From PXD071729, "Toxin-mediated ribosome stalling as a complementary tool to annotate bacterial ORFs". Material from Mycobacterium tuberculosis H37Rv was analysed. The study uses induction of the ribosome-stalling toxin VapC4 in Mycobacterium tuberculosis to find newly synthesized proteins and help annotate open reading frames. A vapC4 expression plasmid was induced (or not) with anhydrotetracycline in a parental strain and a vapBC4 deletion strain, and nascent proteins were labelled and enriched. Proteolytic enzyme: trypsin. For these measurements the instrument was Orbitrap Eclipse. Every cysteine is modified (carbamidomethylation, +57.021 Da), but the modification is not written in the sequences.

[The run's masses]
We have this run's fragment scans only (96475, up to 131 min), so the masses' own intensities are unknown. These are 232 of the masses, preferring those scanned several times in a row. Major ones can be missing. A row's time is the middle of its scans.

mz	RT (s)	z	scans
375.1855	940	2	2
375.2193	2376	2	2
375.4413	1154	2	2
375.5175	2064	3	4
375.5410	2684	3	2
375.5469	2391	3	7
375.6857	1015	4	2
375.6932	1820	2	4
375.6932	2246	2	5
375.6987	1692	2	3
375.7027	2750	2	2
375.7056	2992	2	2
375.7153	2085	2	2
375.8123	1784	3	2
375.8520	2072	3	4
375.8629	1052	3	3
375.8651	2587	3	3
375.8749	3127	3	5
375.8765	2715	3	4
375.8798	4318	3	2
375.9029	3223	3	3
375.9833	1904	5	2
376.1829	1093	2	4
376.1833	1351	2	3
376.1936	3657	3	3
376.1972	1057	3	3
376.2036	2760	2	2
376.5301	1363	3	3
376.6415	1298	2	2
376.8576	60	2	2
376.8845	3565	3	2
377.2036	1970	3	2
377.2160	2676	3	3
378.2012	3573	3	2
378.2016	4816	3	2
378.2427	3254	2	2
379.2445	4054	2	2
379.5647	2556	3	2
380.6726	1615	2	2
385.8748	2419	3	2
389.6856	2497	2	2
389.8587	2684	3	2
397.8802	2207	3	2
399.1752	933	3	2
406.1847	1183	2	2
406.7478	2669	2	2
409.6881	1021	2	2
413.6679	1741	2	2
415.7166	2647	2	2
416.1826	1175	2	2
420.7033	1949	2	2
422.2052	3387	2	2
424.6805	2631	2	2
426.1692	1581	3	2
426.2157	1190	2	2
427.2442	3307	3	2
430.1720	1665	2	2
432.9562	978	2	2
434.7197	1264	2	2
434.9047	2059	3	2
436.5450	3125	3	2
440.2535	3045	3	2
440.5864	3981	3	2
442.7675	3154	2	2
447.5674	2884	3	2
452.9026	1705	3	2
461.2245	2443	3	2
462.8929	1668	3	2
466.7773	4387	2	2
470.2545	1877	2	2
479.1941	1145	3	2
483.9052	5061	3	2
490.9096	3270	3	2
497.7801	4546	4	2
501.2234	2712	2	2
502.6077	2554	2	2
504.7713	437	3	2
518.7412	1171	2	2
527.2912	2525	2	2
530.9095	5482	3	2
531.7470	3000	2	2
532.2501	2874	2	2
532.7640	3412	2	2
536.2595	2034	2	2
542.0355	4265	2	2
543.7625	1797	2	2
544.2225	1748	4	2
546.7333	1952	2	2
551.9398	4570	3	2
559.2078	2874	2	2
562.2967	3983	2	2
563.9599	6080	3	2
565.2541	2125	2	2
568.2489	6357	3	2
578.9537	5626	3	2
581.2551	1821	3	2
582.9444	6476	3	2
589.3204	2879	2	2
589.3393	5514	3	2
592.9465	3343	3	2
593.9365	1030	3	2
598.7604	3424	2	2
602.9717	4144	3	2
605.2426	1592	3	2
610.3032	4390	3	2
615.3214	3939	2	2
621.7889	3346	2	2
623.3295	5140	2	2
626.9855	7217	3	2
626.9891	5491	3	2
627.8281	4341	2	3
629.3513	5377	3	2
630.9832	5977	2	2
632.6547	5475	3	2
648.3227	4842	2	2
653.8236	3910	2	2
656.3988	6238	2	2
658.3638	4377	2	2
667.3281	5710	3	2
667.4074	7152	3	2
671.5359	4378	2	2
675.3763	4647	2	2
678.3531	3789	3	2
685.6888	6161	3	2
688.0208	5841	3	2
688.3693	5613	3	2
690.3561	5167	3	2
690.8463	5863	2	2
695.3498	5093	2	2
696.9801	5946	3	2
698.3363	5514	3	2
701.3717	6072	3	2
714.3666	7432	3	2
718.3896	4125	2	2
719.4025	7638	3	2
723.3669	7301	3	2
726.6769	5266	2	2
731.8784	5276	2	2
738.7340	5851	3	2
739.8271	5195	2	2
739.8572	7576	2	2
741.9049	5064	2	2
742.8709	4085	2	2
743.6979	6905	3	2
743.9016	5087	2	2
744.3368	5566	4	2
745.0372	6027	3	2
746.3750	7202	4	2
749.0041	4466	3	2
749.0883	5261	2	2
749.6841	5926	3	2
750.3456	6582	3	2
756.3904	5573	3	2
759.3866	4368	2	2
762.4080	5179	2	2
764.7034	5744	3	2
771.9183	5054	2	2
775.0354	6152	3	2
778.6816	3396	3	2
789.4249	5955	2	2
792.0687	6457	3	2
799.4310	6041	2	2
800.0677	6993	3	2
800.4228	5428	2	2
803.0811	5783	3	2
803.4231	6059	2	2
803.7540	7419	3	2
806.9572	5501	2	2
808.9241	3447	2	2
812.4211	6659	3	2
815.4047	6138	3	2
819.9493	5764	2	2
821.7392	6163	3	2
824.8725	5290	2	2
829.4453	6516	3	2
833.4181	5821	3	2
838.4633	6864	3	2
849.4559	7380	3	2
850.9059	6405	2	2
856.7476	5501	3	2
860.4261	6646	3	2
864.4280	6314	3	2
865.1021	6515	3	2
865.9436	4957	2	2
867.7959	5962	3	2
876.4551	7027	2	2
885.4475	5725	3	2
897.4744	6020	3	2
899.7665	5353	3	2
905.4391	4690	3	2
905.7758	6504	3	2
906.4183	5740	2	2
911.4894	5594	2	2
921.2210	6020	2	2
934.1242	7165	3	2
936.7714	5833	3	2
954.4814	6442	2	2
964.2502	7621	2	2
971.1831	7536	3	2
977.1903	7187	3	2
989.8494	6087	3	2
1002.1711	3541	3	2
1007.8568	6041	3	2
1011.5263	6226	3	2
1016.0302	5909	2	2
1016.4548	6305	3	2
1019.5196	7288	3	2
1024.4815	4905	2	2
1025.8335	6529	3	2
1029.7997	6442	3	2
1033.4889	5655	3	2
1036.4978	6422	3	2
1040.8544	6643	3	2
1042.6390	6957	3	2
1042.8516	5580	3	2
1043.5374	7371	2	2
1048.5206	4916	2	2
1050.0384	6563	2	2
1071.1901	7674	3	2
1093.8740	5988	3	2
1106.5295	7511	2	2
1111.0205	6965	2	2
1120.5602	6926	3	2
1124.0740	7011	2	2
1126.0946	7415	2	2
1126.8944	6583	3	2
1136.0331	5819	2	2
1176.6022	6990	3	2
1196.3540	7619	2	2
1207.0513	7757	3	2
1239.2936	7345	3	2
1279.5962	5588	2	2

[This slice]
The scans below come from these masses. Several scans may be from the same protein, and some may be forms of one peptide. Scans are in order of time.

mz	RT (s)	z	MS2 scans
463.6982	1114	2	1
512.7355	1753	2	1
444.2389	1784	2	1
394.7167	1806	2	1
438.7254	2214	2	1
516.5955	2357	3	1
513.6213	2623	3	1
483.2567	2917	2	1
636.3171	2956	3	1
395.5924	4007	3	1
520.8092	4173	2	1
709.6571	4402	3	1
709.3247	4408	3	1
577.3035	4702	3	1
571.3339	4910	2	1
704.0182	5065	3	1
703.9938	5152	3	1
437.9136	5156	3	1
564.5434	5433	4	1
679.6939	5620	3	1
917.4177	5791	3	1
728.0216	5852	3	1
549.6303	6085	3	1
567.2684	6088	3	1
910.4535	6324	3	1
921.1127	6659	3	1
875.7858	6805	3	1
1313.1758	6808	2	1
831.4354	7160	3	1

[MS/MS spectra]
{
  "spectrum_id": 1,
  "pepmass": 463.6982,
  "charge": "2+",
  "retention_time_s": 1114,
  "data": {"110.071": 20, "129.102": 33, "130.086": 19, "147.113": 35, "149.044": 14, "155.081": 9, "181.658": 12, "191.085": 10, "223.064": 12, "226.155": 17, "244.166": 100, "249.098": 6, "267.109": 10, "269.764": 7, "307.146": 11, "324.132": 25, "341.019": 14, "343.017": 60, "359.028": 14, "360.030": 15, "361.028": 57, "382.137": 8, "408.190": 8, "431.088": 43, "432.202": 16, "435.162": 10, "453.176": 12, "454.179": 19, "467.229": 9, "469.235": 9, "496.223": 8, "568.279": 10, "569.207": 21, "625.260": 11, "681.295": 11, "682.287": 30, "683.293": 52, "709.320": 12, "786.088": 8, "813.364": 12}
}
Peptide: GWGESM(ox)SR as its M+1 isotope 0.70; alternatively something else 0.30
Annotated peaks:
496.22 y4
625.26 y5
682.29 y6
683.29 y6 M+1

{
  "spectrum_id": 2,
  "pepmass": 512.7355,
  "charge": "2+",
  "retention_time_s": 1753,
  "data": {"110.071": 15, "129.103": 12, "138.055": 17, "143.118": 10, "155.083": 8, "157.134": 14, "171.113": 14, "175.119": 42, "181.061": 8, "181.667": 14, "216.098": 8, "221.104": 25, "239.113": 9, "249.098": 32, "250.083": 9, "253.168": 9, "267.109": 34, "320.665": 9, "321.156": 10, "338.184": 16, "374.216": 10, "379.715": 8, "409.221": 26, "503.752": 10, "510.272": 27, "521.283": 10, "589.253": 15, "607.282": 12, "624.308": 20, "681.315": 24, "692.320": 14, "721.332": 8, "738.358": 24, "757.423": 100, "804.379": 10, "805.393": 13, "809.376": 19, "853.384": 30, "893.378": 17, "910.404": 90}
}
Peptide: SQQCFAAGR 0.90
Annotated peaks:
175.12 y1
374.22 y4
521.28 y5
681.32 y6
809.38 y7
216.10 b2
Apparently also in the isolation window: LGDNNTAYR (2+, m/z 512.25): b2 171.11, y2 338.18, y3 409.22, y4 510.27, y5 624.31, y6 738.36, y7 853.38, y8 910.40

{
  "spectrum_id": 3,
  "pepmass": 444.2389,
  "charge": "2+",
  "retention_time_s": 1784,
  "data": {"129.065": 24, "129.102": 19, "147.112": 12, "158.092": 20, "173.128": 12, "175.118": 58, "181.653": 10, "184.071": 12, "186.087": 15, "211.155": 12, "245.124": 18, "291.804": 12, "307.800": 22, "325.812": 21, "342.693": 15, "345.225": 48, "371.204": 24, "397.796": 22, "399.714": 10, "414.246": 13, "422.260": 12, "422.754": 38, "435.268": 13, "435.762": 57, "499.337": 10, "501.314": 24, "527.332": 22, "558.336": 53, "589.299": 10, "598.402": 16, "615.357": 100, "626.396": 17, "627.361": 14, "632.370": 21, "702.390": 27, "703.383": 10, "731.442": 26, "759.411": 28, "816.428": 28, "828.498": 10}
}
Peptide: AGGSGGGVGLR 0.99
Annotated peaks:
175.12 y1
345.23 y3
501.31 y5
558.34 y6
615.36 y7
702.39 y8
759.41 y9
816.43 y10
129.07 b2
186.09 b3
342.69 y8-H2O(2+)
371.20 y9-H2O(2+)
399.71 y10-H2O(2+)
158.09 a3
Apparently also in the isolation window: RVTGIVSR (2+, m/z 444.28): b4 414.25, b5 527.33, b6 626.40, y6 632.37, y7 731.44

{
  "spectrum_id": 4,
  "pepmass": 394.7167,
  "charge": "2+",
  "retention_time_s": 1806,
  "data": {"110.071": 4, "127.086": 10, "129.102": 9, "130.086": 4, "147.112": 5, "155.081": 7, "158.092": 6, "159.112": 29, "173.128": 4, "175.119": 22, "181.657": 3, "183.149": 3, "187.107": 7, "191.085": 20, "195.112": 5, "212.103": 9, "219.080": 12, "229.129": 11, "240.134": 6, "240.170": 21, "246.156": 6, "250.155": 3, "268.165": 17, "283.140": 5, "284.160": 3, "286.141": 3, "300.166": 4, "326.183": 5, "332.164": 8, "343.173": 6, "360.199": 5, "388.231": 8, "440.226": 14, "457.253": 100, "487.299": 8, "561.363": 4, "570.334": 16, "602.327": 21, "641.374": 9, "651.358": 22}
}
Peptide: SVDVAAAR 0.99
Annotated peaks:
175.12 y1
246.16 y2
388.23 y4
487.30 y5
602.33 y6
187.11 b2
158.09 y1-NH3
229.13 y2-NH3
300.17 y3-NH3
159.11 a2
286.14 int(DVA)
Apparently also in the isolation window: M(ox)ALPNAR (2+, m/z 394.71): b2 219.08, b3 332.16, y3 360.20, y4 457.25, y5 570.33, y6 641.37

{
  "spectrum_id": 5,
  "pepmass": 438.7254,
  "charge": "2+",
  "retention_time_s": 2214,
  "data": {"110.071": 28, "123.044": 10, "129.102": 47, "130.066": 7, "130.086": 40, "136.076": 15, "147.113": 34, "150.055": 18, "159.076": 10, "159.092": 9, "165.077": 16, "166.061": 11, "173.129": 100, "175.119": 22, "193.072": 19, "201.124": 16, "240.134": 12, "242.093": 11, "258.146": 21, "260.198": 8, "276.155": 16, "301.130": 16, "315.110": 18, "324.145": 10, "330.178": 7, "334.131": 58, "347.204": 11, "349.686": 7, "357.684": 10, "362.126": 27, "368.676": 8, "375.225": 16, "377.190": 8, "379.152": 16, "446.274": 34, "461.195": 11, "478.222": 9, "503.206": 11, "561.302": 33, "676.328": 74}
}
Peptide: SLDDVTAR 0.99
Annotated peaks:
175.12 y1
347.20 y3
446.27 y4
561.30 y5
676.33 y6
201.12 b2
330.18 y3-NH3
173.13 a2

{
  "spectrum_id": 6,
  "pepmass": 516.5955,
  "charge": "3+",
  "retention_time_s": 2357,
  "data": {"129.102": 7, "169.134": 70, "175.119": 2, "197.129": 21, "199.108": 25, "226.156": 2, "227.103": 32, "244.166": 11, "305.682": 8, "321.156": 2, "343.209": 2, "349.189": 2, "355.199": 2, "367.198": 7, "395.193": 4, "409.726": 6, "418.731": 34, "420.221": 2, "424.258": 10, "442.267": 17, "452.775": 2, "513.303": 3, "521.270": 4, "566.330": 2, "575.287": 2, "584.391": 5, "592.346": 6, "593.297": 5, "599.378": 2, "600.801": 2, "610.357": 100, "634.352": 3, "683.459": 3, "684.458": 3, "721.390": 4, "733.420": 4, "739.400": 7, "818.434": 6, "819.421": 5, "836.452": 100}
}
Peptide: unassigned

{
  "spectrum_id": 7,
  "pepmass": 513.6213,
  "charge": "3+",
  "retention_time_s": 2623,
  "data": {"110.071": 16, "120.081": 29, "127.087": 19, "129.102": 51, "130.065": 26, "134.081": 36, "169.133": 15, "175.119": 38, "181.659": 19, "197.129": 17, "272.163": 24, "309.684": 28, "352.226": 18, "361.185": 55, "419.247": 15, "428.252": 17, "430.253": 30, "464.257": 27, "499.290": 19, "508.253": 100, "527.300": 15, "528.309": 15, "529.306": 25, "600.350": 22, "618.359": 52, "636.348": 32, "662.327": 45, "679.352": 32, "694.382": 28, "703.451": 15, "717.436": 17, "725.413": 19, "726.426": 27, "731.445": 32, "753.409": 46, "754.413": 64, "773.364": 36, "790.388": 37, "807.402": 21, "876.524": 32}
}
Peptide: unassigned

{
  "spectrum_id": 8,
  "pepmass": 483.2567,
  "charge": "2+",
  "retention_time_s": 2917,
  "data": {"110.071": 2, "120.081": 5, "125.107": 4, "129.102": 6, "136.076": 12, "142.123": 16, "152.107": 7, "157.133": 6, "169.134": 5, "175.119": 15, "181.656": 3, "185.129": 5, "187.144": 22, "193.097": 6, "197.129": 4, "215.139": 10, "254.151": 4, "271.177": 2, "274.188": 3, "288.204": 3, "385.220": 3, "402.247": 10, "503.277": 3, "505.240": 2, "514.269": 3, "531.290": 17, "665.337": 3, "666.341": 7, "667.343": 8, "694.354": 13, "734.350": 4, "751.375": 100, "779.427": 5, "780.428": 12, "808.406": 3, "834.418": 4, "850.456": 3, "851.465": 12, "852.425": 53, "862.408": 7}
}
Peptide: LTGYENLR 0.99
Annotated peaks:
175.12 y1
288.20 y2
402.25 y3
531.29 y4
694.35 y5
751.38 y6
852.43 y7
215.14 b2
271.18 y2-NH3
385.22 y3-NH3
734.35 y6-NH3
834.42 y7-H2O
197.13 b2-H2O
254.15 b3-H2O
187.14 a2
136.08 imm(Y)

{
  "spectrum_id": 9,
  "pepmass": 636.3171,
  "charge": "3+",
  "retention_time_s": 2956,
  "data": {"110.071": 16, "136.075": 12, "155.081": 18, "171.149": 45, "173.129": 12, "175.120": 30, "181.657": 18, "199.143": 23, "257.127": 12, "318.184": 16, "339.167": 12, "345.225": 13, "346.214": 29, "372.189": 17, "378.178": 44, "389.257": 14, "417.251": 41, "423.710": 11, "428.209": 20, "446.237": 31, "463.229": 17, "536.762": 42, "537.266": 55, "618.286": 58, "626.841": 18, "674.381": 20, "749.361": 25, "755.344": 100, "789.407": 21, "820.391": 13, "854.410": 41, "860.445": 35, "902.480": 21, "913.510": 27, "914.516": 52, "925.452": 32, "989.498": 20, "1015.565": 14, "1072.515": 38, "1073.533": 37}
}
Peptide: YRADKDPAEADTIDAVR as its M+1 isotope 0.99
Annotated peaks:
175.12 y1
345.23 y3
674.38 y6
789.41 y7
860.45 y8
989.50 y9
749.36 b6
423.71 b7(2+)
136.08 imm(Y)

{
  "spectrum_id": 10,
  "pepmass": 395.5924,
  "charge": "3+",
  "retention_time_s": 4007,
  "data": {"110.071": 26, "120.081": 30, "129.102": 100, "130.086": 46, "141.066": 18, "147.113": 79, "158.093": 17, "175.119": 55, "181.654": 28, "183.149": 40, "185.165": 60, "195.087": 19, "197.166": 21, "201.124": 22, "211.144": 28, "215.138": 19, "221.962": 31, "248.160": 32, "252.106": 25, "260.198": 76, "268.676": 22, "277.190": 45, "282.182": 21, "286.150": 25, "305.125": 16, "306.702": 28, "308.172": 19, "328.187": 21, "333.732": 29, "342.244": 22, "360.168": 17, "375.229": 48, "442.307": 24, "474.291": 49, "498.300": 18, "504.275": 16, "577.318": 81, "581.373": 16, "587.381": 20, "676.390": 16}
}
Peptide: KIKDIIVDLK 0.99
Annotated peaks:
147.11 y1
260.20 y2
375.23 y3
474.29 y4
587.38 y5
129.10 y1-H2O
130.09 y1-NH3
581.37 b5-NH3
328.19 int(IVD)

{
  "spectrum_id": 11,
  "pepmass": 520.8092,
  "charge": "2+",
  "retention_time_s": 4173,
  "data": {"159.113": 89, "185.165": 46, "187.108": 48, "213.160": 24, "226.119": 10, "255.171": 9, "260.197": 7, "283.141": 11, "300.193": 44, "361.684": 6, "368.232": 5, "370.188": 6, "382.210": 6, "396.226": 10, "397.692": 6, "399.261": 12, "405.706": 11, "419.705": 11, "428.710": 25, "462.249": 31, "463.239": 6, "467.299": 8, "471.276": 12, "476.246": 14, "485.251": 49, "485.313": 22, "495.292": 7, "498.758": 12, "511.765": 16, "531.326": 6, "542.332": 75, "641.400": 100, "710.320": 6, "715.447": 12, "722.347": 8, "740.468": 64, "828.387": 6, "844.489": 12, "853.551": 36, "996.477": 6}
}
Peptide: VPEALAATLR 0.75; alternatively something else 0.25
Annotated peaks:
531.33 y5
715.45 y7
844.49 y8
471.28 y9(2+)
Apparently also in the isolation window: SVIVVGPQLK (2+, m/z 520.33): b2 187.11, y2 260.20, b3 300.19, b4 399.26, y5 542.33, y6 641.40, y7 740.47, y8 853.55

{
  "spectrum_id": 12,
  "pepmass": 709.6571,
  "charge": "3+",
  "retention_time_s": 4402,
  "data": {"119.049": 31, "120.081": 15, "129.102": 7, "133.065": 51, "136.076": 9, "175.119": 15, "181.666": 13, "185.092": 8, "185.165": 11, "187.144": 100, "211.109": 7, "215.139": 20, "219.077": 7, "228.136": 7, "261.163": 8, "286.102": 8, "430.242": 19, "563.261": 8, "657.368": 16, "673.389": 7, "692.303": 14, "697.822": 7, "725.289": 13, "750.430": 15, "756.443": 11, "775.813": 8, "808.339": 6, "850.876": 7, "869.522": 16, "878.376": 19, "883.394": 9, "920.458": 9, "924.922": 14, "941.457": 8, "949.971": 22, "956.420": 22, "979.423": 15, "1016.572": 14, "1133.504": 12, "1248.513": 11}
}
Peptide: TIFLTTHDM(ox)ATADELCDR as its M+1 isotope 0.90
Annotated peaks:
175.12 y1
563.26 y4
692.30 y5
878.38 y7
979.42 y8
725.29 y12(2+)
775.81 y13(2+)
956.42 y16(2+)
215.14 b2
1248.51 y11-CH4SO
187.14 a2
120.08 imm(F)

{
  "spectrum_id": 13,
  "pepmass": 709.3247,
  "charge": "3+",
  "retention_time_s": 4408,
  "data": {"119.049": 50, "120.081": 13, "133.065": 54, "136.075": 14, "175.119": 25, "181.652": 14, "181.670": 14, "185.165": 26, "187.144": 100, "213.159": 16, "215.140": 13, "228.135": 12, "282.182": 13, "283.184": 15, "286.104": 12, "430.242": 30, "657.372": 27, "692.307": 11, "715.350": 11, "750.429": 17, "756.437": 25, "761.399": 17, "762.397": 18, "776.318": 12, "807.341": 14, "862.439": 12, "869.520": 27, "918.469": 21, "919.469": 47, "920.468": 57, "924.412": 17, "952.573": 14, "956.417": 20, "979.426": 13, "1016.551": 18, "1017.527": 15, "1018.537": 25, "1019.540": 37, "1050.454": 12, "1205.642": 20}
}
Peptide: TIFLTTHDM(ox)ATADELCDR 0.90
Annotated peaks:
175.12 y1
692.31 y5
807.34 y6
979.43 y8
1050.45 y9
956.42 y16(2+)
215.14 b2
187.14 a2
120.08 imm(F)

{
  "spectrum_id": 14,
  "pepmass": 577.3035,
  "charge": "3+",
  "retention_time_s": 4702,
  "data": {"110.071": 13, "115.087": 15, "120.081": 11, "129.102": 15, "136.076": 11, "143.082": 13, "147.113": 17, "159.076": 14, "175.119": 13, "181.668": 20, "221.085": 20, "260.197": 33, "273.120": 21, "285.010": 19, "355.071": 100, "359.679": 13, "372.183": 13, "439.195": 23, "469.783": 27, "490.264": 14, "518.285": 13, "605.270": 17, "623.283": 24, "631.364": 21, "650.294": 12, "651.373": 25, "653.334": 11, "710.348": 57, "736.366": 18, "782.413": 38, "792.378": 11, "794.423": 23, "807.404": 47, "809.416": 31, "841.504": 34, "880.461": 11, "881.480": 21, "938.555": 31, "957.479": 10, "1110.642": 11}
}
Peptide: HSDVPSIAIVGYTNAGK as its M+1 isotope 0.99
Annotated peaks:
147.11 y1
490.26 y5
653.33 y6
710.35 y7
809.42 y8
439.20 b4
623.28 b6
736.37 b7
807.40 b8
129.10 y1-H2O
605.27 b6-H2O
359.68 b7-H2O(2+)
110.07 imm(H)
136.08 imm(Y)

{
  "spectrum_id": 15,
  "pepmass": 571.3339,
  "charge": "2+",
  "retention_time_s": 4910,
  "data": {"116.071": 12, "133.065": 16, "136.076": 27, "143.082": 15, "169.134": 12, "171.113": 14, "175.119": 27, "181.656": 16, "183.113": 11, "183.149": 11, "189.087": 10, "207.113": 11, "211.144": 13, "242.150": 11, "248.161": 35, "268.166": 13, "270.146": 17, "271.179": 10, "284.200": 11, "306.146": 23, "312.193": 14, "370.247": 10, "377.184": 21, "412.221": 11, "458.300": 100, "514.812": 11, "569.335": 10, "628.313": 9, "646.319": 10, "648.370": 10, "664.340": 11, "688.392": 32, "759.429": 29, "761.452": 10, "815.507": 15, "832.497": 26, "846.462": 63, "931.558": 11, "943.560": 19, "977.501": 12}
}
Peptide: TPQELVSLVR 0.90
Annotated peaks:
175.12 y1
815.51 y7
943.56 y8
370.25 y3-NH3
171.11 a2

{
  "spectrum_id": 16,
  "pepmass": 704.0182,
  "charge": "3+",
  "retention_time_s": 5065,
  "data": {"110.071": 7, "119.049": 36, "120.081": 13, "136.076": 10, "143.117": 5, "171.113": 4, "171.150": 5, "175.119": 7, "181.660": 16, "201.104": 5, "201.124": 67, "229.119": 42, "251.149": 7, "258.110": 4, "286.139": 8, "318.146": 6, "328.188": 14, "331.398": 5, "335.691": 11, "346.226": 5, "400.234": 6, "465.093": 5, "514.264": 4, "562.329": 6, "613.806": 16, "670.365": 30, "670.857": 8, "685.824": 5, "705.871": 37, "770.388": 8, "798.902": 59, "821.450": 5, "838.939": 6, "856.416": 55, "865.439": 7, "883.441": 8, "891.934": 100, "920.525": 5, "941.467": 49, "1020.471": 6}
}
Peptide: DLVADGEAIALCPDNRPQR 0.99
Annotated peaks:
175.12 y1
400.23 y3
335.69 y5(2+)
613.81 y10(2+)
705.87 y12(2+)
770.39 y13(2+)
798.90 y14(2+)
856.42 y15(2+)
891.93 y16(2+)
941.47 y17(2+)
229.12 b2
328.19 b3
865.44 y7-NH3
201.12 a2
143.12 int(VA-CO)
171.11 int(VA)
258.11 int(GEA)
286.14 int(VAD)

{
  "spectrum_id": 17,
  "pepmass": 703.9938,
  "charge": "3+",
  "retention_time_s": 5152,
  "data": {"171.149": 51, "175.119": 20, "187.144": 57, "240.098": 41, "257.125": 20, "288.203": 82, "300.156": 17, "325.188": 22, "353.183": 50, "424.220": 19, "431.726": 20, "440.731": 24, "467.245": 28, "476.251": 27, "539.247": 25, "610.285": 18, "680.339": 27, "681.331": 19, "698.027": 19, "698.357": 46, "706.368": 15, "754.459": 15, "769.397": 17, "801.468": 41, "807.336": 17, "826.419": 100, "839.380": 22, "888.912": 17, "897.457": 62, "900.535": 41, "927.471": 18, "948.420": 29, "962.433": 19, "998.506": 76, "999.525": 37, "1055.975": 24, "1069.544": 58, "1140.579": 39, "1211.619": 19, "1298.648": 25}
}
Relative to scan 13, the neutral mass is about 15.99 Da lighter. Recurring here: scan 13's y1 and y6. Shifted by that mass, divided by the ion's charge: scan 13's y16(2+) to 948.42.
Peptide: TIFLTTHDMATADELCDR 0.60; alternatively something else 0.40
Annotated peaks:
175.12 y1
807.34 y6
948.42 y16(2+)
187.14 a2

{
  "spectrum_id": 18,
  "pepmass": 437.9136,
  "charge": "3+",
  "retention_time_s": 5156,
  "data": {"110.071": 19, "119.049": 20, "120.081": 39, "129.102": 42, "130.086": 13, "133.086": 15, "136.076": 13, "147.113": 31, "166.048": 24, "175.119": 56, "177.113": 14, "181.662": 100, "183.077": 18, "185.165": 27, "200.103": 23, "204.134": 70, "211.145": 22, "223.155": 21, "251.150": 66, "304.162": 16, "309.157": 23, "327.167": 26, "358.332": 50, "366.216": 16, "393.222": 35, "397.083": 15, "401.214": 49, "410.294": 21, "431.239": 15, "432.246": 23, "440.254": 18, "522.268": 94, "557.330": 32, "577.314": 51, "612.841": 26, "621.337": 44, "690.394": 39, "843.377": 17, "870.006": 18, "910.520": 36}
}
Peptide: HLPTQLVEAFR as its M+1 isotope 0.99
Annotated peaks:
175.12 y1
393.22 y3
522.27 y4
621.34 y5
251.15 b2
577.31 b5
690.39 b6
431.24 b4-H2O
223.16 a2
309.16 int(PTQ-H2O)
327.17 int(PTQ)
440.25 int(LPTQ)
110.07 imm(H)
120.08 imm(F)

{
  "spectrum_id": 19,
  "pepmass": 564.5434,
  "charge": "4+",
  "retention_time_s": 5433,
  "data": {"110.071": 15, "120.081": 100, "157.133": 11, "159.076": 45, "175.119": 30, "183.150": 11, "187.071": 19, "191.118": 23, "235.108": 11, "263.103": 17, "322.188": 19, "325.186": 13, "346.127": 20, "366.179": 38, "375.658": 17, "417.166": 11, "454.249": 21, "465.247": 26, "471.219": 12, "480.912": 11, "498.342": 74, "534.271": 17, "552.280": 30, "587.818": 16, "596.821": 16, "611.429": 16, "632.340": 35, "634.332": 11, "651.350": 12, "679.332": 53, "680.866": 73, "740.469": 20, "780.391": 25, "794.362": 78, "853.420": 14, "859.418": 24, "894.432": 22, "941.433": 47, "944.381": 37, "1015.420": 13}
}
Peptide: unidentified

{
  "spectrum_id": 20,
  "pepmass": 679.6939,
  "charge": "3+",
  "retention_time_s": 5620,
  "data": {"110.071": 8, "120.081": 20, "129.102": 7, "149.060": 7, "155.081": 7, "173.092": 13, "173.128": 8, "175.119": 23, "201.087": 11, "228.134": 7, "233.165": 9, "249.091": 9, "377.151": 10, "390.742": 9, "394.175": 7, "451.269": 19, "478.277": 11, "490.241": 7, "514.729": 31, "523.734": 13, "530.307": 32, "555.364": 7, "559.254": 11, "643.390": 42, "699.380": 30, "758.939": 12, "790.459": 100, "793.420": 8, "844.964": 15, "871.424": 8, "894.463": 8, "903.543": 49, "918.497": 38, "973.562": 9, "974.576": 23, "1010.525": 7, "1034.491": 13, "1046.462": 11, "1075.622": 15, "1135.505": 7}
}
Peptide: AEFGDGRPVVLTDTVGFVR as its M+2 isotope 0.70; alternatively something else 0.30
Annotated peaks:
175.12 y1
478.28 y4
793.42 y7
894.46 y8
201.09 b2
173.09 a2
120.08 imm(F)

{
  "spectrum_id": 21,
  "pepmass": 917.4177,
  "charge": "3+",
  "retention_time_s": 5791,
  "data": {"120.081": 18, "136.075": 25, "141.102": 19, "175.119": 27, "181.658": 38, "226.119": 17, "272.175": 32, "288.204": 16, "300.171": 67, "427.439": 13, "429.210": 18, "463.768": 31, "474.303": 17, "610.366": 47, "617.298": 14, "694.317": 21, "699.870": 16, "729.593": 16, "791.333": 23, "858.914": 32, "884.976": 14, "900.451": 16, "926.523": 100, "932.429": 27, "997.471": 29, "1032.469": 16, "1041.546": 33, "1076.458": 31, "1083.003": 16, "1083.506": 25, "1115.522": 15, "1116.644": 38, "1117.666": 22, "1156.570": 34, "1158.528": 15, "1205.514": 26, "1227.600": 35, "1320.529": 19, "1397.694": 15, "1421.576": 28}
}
Peptide: GDGGGLETAEFGM(ox)DGLADDPAFHSVLR 0.90
Annotated peaks:
175.12 y1
288.20 y2
474.30 y4
926.52 y8
463.77 y8(2+)
1041.55 y9
1156.57 y10
1227.60 y11
1397.69 y13
858.91 y16(2+)
932.43 y17(2+)
1032.47 y19(2+)
1083.00 y20(2+)
120.08 imm(F)
1083.51 y20(2+) M+1

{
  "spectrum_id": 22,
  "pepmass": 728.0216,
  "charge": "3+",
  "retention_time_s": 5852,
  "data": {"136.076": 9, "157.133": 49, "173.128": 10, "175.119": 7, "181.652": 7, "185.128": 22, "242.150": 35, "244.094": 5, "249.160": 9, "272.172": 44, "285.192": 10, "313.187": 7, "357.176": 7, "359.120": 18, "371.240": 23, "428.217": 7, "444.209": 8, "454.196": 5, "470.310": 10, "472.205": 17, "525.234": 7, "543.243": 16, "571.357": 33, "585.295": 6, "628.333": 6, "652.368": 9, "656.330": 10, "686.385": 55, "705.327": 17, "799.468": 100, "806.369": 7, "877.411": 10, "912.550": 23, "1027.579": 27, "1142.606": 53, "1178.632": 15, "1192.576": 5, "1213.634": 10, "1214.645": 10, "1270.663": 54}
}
Peptide: IQGGW(kyn)LEFDAAIATPDQM(ox)AK 0.35; alternatively something else 0.65
Annotated peaks:
705.33 y6
806.37 y7
877.41 y8
242.15 b2
1192.58 b11

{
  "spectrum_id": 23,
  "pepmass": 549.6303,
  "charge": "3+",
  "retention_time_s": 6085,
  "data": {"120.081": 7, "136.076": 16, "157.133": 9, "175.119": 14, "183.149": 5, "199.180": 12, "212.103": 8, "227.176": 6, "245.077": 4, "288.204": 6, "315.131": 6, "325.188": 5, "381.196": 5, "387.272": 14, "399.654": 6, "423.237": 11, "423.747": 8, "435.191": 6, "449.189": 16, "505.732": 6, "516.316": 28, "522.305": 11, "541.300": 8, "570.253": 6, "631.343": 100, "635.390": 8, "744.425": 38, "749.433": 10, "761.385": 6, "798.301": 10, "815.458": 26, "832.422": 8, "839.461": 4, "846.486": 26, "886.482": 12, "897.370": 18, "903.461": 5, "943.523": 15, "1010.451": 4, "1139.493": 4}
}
Peptide: LLAENYGAAIDEVLR 0.99
Annotated peaks:
175.12 y1
288.20 y2
387.27 y3
516.32 y4
631.34 y5
744.43 y6
815.46 y7
943.52 y9
227.18 b2
541.30 b5
761.39 b7
832.42 b8
903.46 b9
199.18 a2
245.08 int(DE)
315.13 int(AEN)
136.08 imm(Y)

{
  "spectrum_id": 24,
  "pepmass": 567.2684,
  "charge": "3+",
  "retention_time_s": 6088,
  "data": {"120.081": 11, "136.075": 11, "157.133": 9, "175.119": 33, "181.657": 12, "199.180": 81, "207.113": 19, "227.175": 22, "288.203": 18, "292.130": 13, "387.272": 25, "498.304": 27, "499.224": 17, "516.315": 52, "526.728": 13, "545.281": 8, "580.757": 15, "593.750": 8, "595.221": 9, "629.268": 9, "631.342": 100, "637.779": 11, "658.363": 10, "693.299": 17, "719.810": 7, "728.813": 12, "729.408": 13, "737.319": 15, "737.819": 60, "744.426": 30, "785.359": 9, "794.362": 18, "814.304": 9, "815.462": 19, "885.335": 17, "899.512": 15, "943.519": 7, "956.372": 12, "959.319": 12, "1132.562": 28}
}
Against scan 23, the neutral mass is about 52.91 Da heavier. Shared peaks include that scan's y1, y2, y3, y4, y5, y6, y7 and y9. Moved by the same mass: that scan's b7 to 814.30, b8 to 885.34, b9 to 956.37.
Peptide: LLAENYGAAIDEVLR plus an iron(III) ion in place of three protons (+52.911 Da), site not determined 0.90
Annotated peaks:
175.12 y1
288.20 y2
387.27 y3
516.32 y4
631.34 y5
744.43 y6
815.46 y7
943.52 y9
737.32 y13(2+)
227.18 b2
814.30 b7
885.34 b8
956.37 b9
498.30 y4-H2O
545.28 y10-NH3(2+)
199.18 a2
292.13 int(YGA)
136.08 imm(Y)

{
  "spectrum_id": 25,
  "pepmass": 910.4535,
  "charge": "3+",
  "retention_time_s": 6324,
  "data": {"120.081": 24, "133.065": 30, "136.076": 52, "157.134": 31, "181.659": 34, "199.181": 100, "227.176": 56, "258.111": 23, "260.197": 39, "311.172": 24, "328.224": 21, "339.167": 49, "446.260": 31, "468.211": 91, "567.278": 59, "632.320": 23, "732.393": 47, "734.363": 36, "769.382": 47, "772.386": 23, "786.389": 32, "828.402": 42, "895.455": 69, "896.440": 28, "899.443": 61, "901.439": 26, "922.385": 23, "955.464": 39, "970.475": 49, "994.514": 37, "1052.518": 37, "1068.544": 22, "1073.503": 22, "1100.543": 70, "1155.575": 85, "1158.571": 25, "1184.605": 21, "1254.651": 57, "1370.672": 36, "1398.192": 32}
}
Peptide: LITSDPTDAANFLDATLAAGHEGVMAK 0.90
Annotated peaks:
828.40 y8
899.44 y9
970.48 y10
1184.61 y12
1370.67 y14
1100.54 y22(2+)
227.18 b2
328.22 b3
896.44 b9-H2O
199.18 a2
258.11 int(DAA)
120.08 imm(F)

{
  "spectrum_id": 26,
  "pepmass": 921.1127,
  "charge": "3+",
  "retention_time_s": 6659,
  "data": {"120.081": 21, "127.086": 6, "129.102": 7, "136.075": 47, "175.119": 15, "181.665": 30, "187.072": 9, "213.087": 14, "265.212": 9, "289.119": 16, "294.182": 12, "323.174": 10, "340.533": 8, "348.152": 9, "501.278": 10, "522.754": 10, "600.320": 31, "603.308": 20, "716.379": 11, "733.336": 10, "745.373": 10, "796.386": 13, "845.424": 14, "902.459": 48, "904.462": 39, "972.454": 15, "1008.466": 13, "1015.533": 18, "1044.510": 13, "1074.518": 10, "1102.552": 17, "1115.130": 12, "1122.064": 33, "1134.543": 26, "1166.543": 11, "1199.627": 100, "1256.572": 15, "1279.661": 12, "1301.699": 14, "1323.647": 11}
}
Peptide: (ac)-TYPDPPQTGLSDFTPSLGELALEDR 0.90
Annotated peaks:
175.12 y1
603.31 y5
845.42 y7
902.46 y8
1015.53 y9
1102.55 y10
1199.63 y11
600.32 y11(2+)
1122.06 y21(2+)
289.12 b2-H2O
187.07 int(GE)
213.09 int(PD)
323.17 int(PPQ)
120.08 imm(F)
136.08 imm(Y)

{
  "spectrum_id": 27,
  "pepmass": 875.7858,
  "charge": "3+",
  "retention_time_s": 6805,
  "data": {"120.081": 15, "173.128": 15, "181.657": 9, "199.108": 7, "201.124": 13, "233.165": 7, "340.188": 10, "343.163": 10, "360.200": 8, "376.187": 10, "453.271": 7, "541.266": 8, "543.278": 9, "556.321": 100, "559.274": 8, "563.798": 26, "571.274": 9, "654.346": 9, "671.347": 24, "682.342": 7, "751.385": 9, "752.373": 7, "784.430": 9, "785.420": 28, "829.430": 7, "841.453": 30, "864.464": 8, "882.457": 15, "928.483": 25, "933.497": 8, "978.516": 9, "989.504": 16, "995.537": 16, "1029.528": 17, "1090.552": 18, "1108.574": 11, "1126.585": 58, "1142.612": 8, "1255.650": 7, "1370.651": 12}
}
Peptide: SLINDPELLFLDEPTSGLDPVNAR 0.99
Annotated peaks:
360.20 y3
556.32 y5
671.35 y6
784.43 y7
841.45 y8
928.48 y9
1029.53 y10
1126.59 y11
563.80 y11(2+)
1370.65 y13
201.12 b2
543.28 b5
882.46 b8
995.54 b9
1142.61 b10
1108.57 y11-H2O
1090.55 y20-H2O(2+)
978.52 b9-NH3
173.13 a2
199.11 int(PT)
340.19 int(PEL)
343.16 int(IND)
376.19 int(FLD)
453.27 int(PELL)
571.27 int(PTSGLD)
120.08 imm(F)

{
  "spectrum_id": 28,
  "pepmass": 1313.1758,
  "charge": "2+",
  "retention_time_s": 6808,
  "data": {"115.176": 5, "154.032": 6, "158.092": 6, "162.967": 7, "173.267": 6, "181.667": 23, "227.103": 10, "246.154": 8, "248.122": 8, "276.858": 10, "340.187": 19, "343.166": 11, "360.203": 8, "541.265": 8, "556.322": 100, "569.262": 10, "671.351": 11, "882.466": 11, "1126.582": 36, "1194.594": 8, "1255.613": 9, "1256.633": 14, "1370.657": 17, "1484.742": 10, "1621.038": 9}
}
Same neutral mass as scan 27, in a different charge state and at about the same time. The peaks in common include scan 27's b8, y3, y5, y6, y11 and y13.
Peptide: SLINDPELLFLDEPTSGLDPVNAR 0.90
Annotated peaks:
246.15 y2
360.20 y3
556.32 y5
671.35 y6
1126.58 y11
1255.61 y12
1370.66 y13
882.47 b8
158.09 y1-NH3
343.17 y3-NH3
227.10 int(PE)
340.19 int(PEL)

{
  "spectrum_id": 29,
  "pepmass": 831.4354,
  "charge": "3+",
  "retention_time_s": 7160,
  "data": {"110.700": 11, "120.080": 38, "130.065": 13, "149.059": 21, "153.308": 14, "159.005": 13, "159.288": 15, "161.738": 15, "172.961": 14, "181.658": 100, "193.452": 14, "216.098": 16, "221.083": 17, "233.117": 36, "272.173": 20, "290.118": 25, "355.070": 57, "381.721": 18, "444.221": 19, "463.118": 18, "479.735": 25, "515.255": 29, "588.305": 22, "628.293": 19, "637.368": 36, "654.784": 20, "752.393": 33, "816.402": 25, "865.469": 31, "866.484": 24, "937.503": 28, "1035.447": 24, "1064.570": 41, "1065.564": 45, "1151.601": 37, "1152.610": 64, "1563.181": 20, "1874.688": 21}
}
Peptide: AAM(ox)LGGDLAAAAAAGLSGAALDTFTLR 0.90
Annotated peaks:
637.37 y5
752.39 y6
865.47 y7
1064.57 y10
1151.60 y11
290.12 b3
816.40 b9
216.10 int(SGA)
120.08 imm(F)

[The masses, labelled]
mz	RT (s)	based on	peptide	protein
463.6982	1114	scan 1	GWGESM(ox)SR as its M+1 isotope (uncertain)	hflX, if the peptide is right
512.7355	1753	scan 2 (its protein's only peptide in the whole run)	SQQCFAAGR	FHA domain-containing protein (O50389) (rests on one peptide)
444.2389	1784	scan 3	AGGSGGGVGLR	hflX
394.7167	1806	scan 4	SVDVAAAR	ligB
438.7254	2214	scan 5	SLDDVTAR	ligB
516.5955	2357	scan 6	unlabelled	-
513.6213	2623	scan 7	unlabelled	-
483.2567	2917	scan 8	LTGYENLR	Rv2688c (or a close relative)
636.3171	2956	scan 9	YRADKDPAEADTIDAVR as its M+1 isotope	ligB
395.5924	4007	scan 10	KIKDIIVDLK	Rv2688c (or a close relative)
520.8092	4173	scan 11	VPEALAATLR (uncertain)	hflX, if the peptide is right
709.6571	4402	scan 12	TIFLTTHDM(ox)ATADELCDR as its M+1 isotope	Rv2688c (or a close relative)
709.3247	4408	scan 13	TIFLTTHDM(ox)ATADELCDR	Rv2688c (or a close relative)
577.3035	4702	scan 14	HSDVPSIAIVGYTNAGK as its M+1 isotope	hflX
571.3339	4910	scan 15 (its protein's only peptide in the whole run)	TPQELVSLVR	Rv1842c (or a close relative) (rests on one peptide)
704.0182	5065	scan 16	DLVADGEAIALCPDNRPQR	ligB
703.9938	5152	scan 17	TIFLTTHDMATADELCDR (uncertain)	Rv2688c (or a close relative), if the peptide is right
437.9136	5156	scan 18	HLPTQLVEAFR as its M+1 isotope	hflX
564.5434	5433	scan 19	unlabelled	-
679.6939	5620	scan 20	AEFGDGRPVVLTDTVGFVR as its M+2 isotope (uncertain)	hflX, if the peptide is right
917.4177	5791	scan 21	GDGGGLETAEFGM(ox)DGLADDPAFHSVLR	Rv2688c (or a close relative)
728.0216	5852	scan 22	IQGGW(kyn)LEFDAAIATPDQM(ox)AK (only a guess)	rplA, if the peptide is right
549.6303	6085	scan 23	LLAENYGAAIDEVLR	rplA
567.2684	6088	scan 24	LLAENYGAAIDEVLR plus an iron(III) ion in place of three protons (+52.911 Da), site not determined	rplA
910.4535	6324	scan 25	LITSDPTDAANFLDATLAAGHEGVMAK	ligB
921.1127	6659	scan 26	(ac)-TYPDPPQTGLSDFTPSLGELALEDR	hflX
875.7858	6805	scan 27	SLINDPELLFLDEPTSGLDPVNAR	Rv2688c (or a close relative)
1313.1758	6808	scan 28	SLINDPELLFLDEPTSGLDPVNAR	Rv2688c (or a close relative)
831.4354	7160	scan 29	AAM(ox)LGGDLAAAAAAGLSGAALDTFTLR	ligB

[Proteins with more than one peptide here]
- Scans 3, 14, 18 and 26: 4 peptides of GTPase HflX (hflX, O33230). These scans cover residues 21-45, 216-226, 267-283 and 331-341 of its 495 residues. Scans 1, 11 and 20 may belong here too.
- Scans 4, 5, 9, 16, 25 and 29: 6 peptides of DNA ligase B (ligB, P9WNV5). These scans cover residues 153-179, 232-239, 254-272, 283-290, 335-361 and 488-504 of its 507 residues.
- Scans 8, 10, 12, 13, 21, 27 and 28: 5 peptides of Fluoroquinolones export ATP-binding protein Rv2688c (Rv2688c, P9WQL7). These scans cover residues 107-114, 160-193, 198-215 and 248-274 of its 301 residues. Each could also come from a close relative. Scan 17 may belong here too.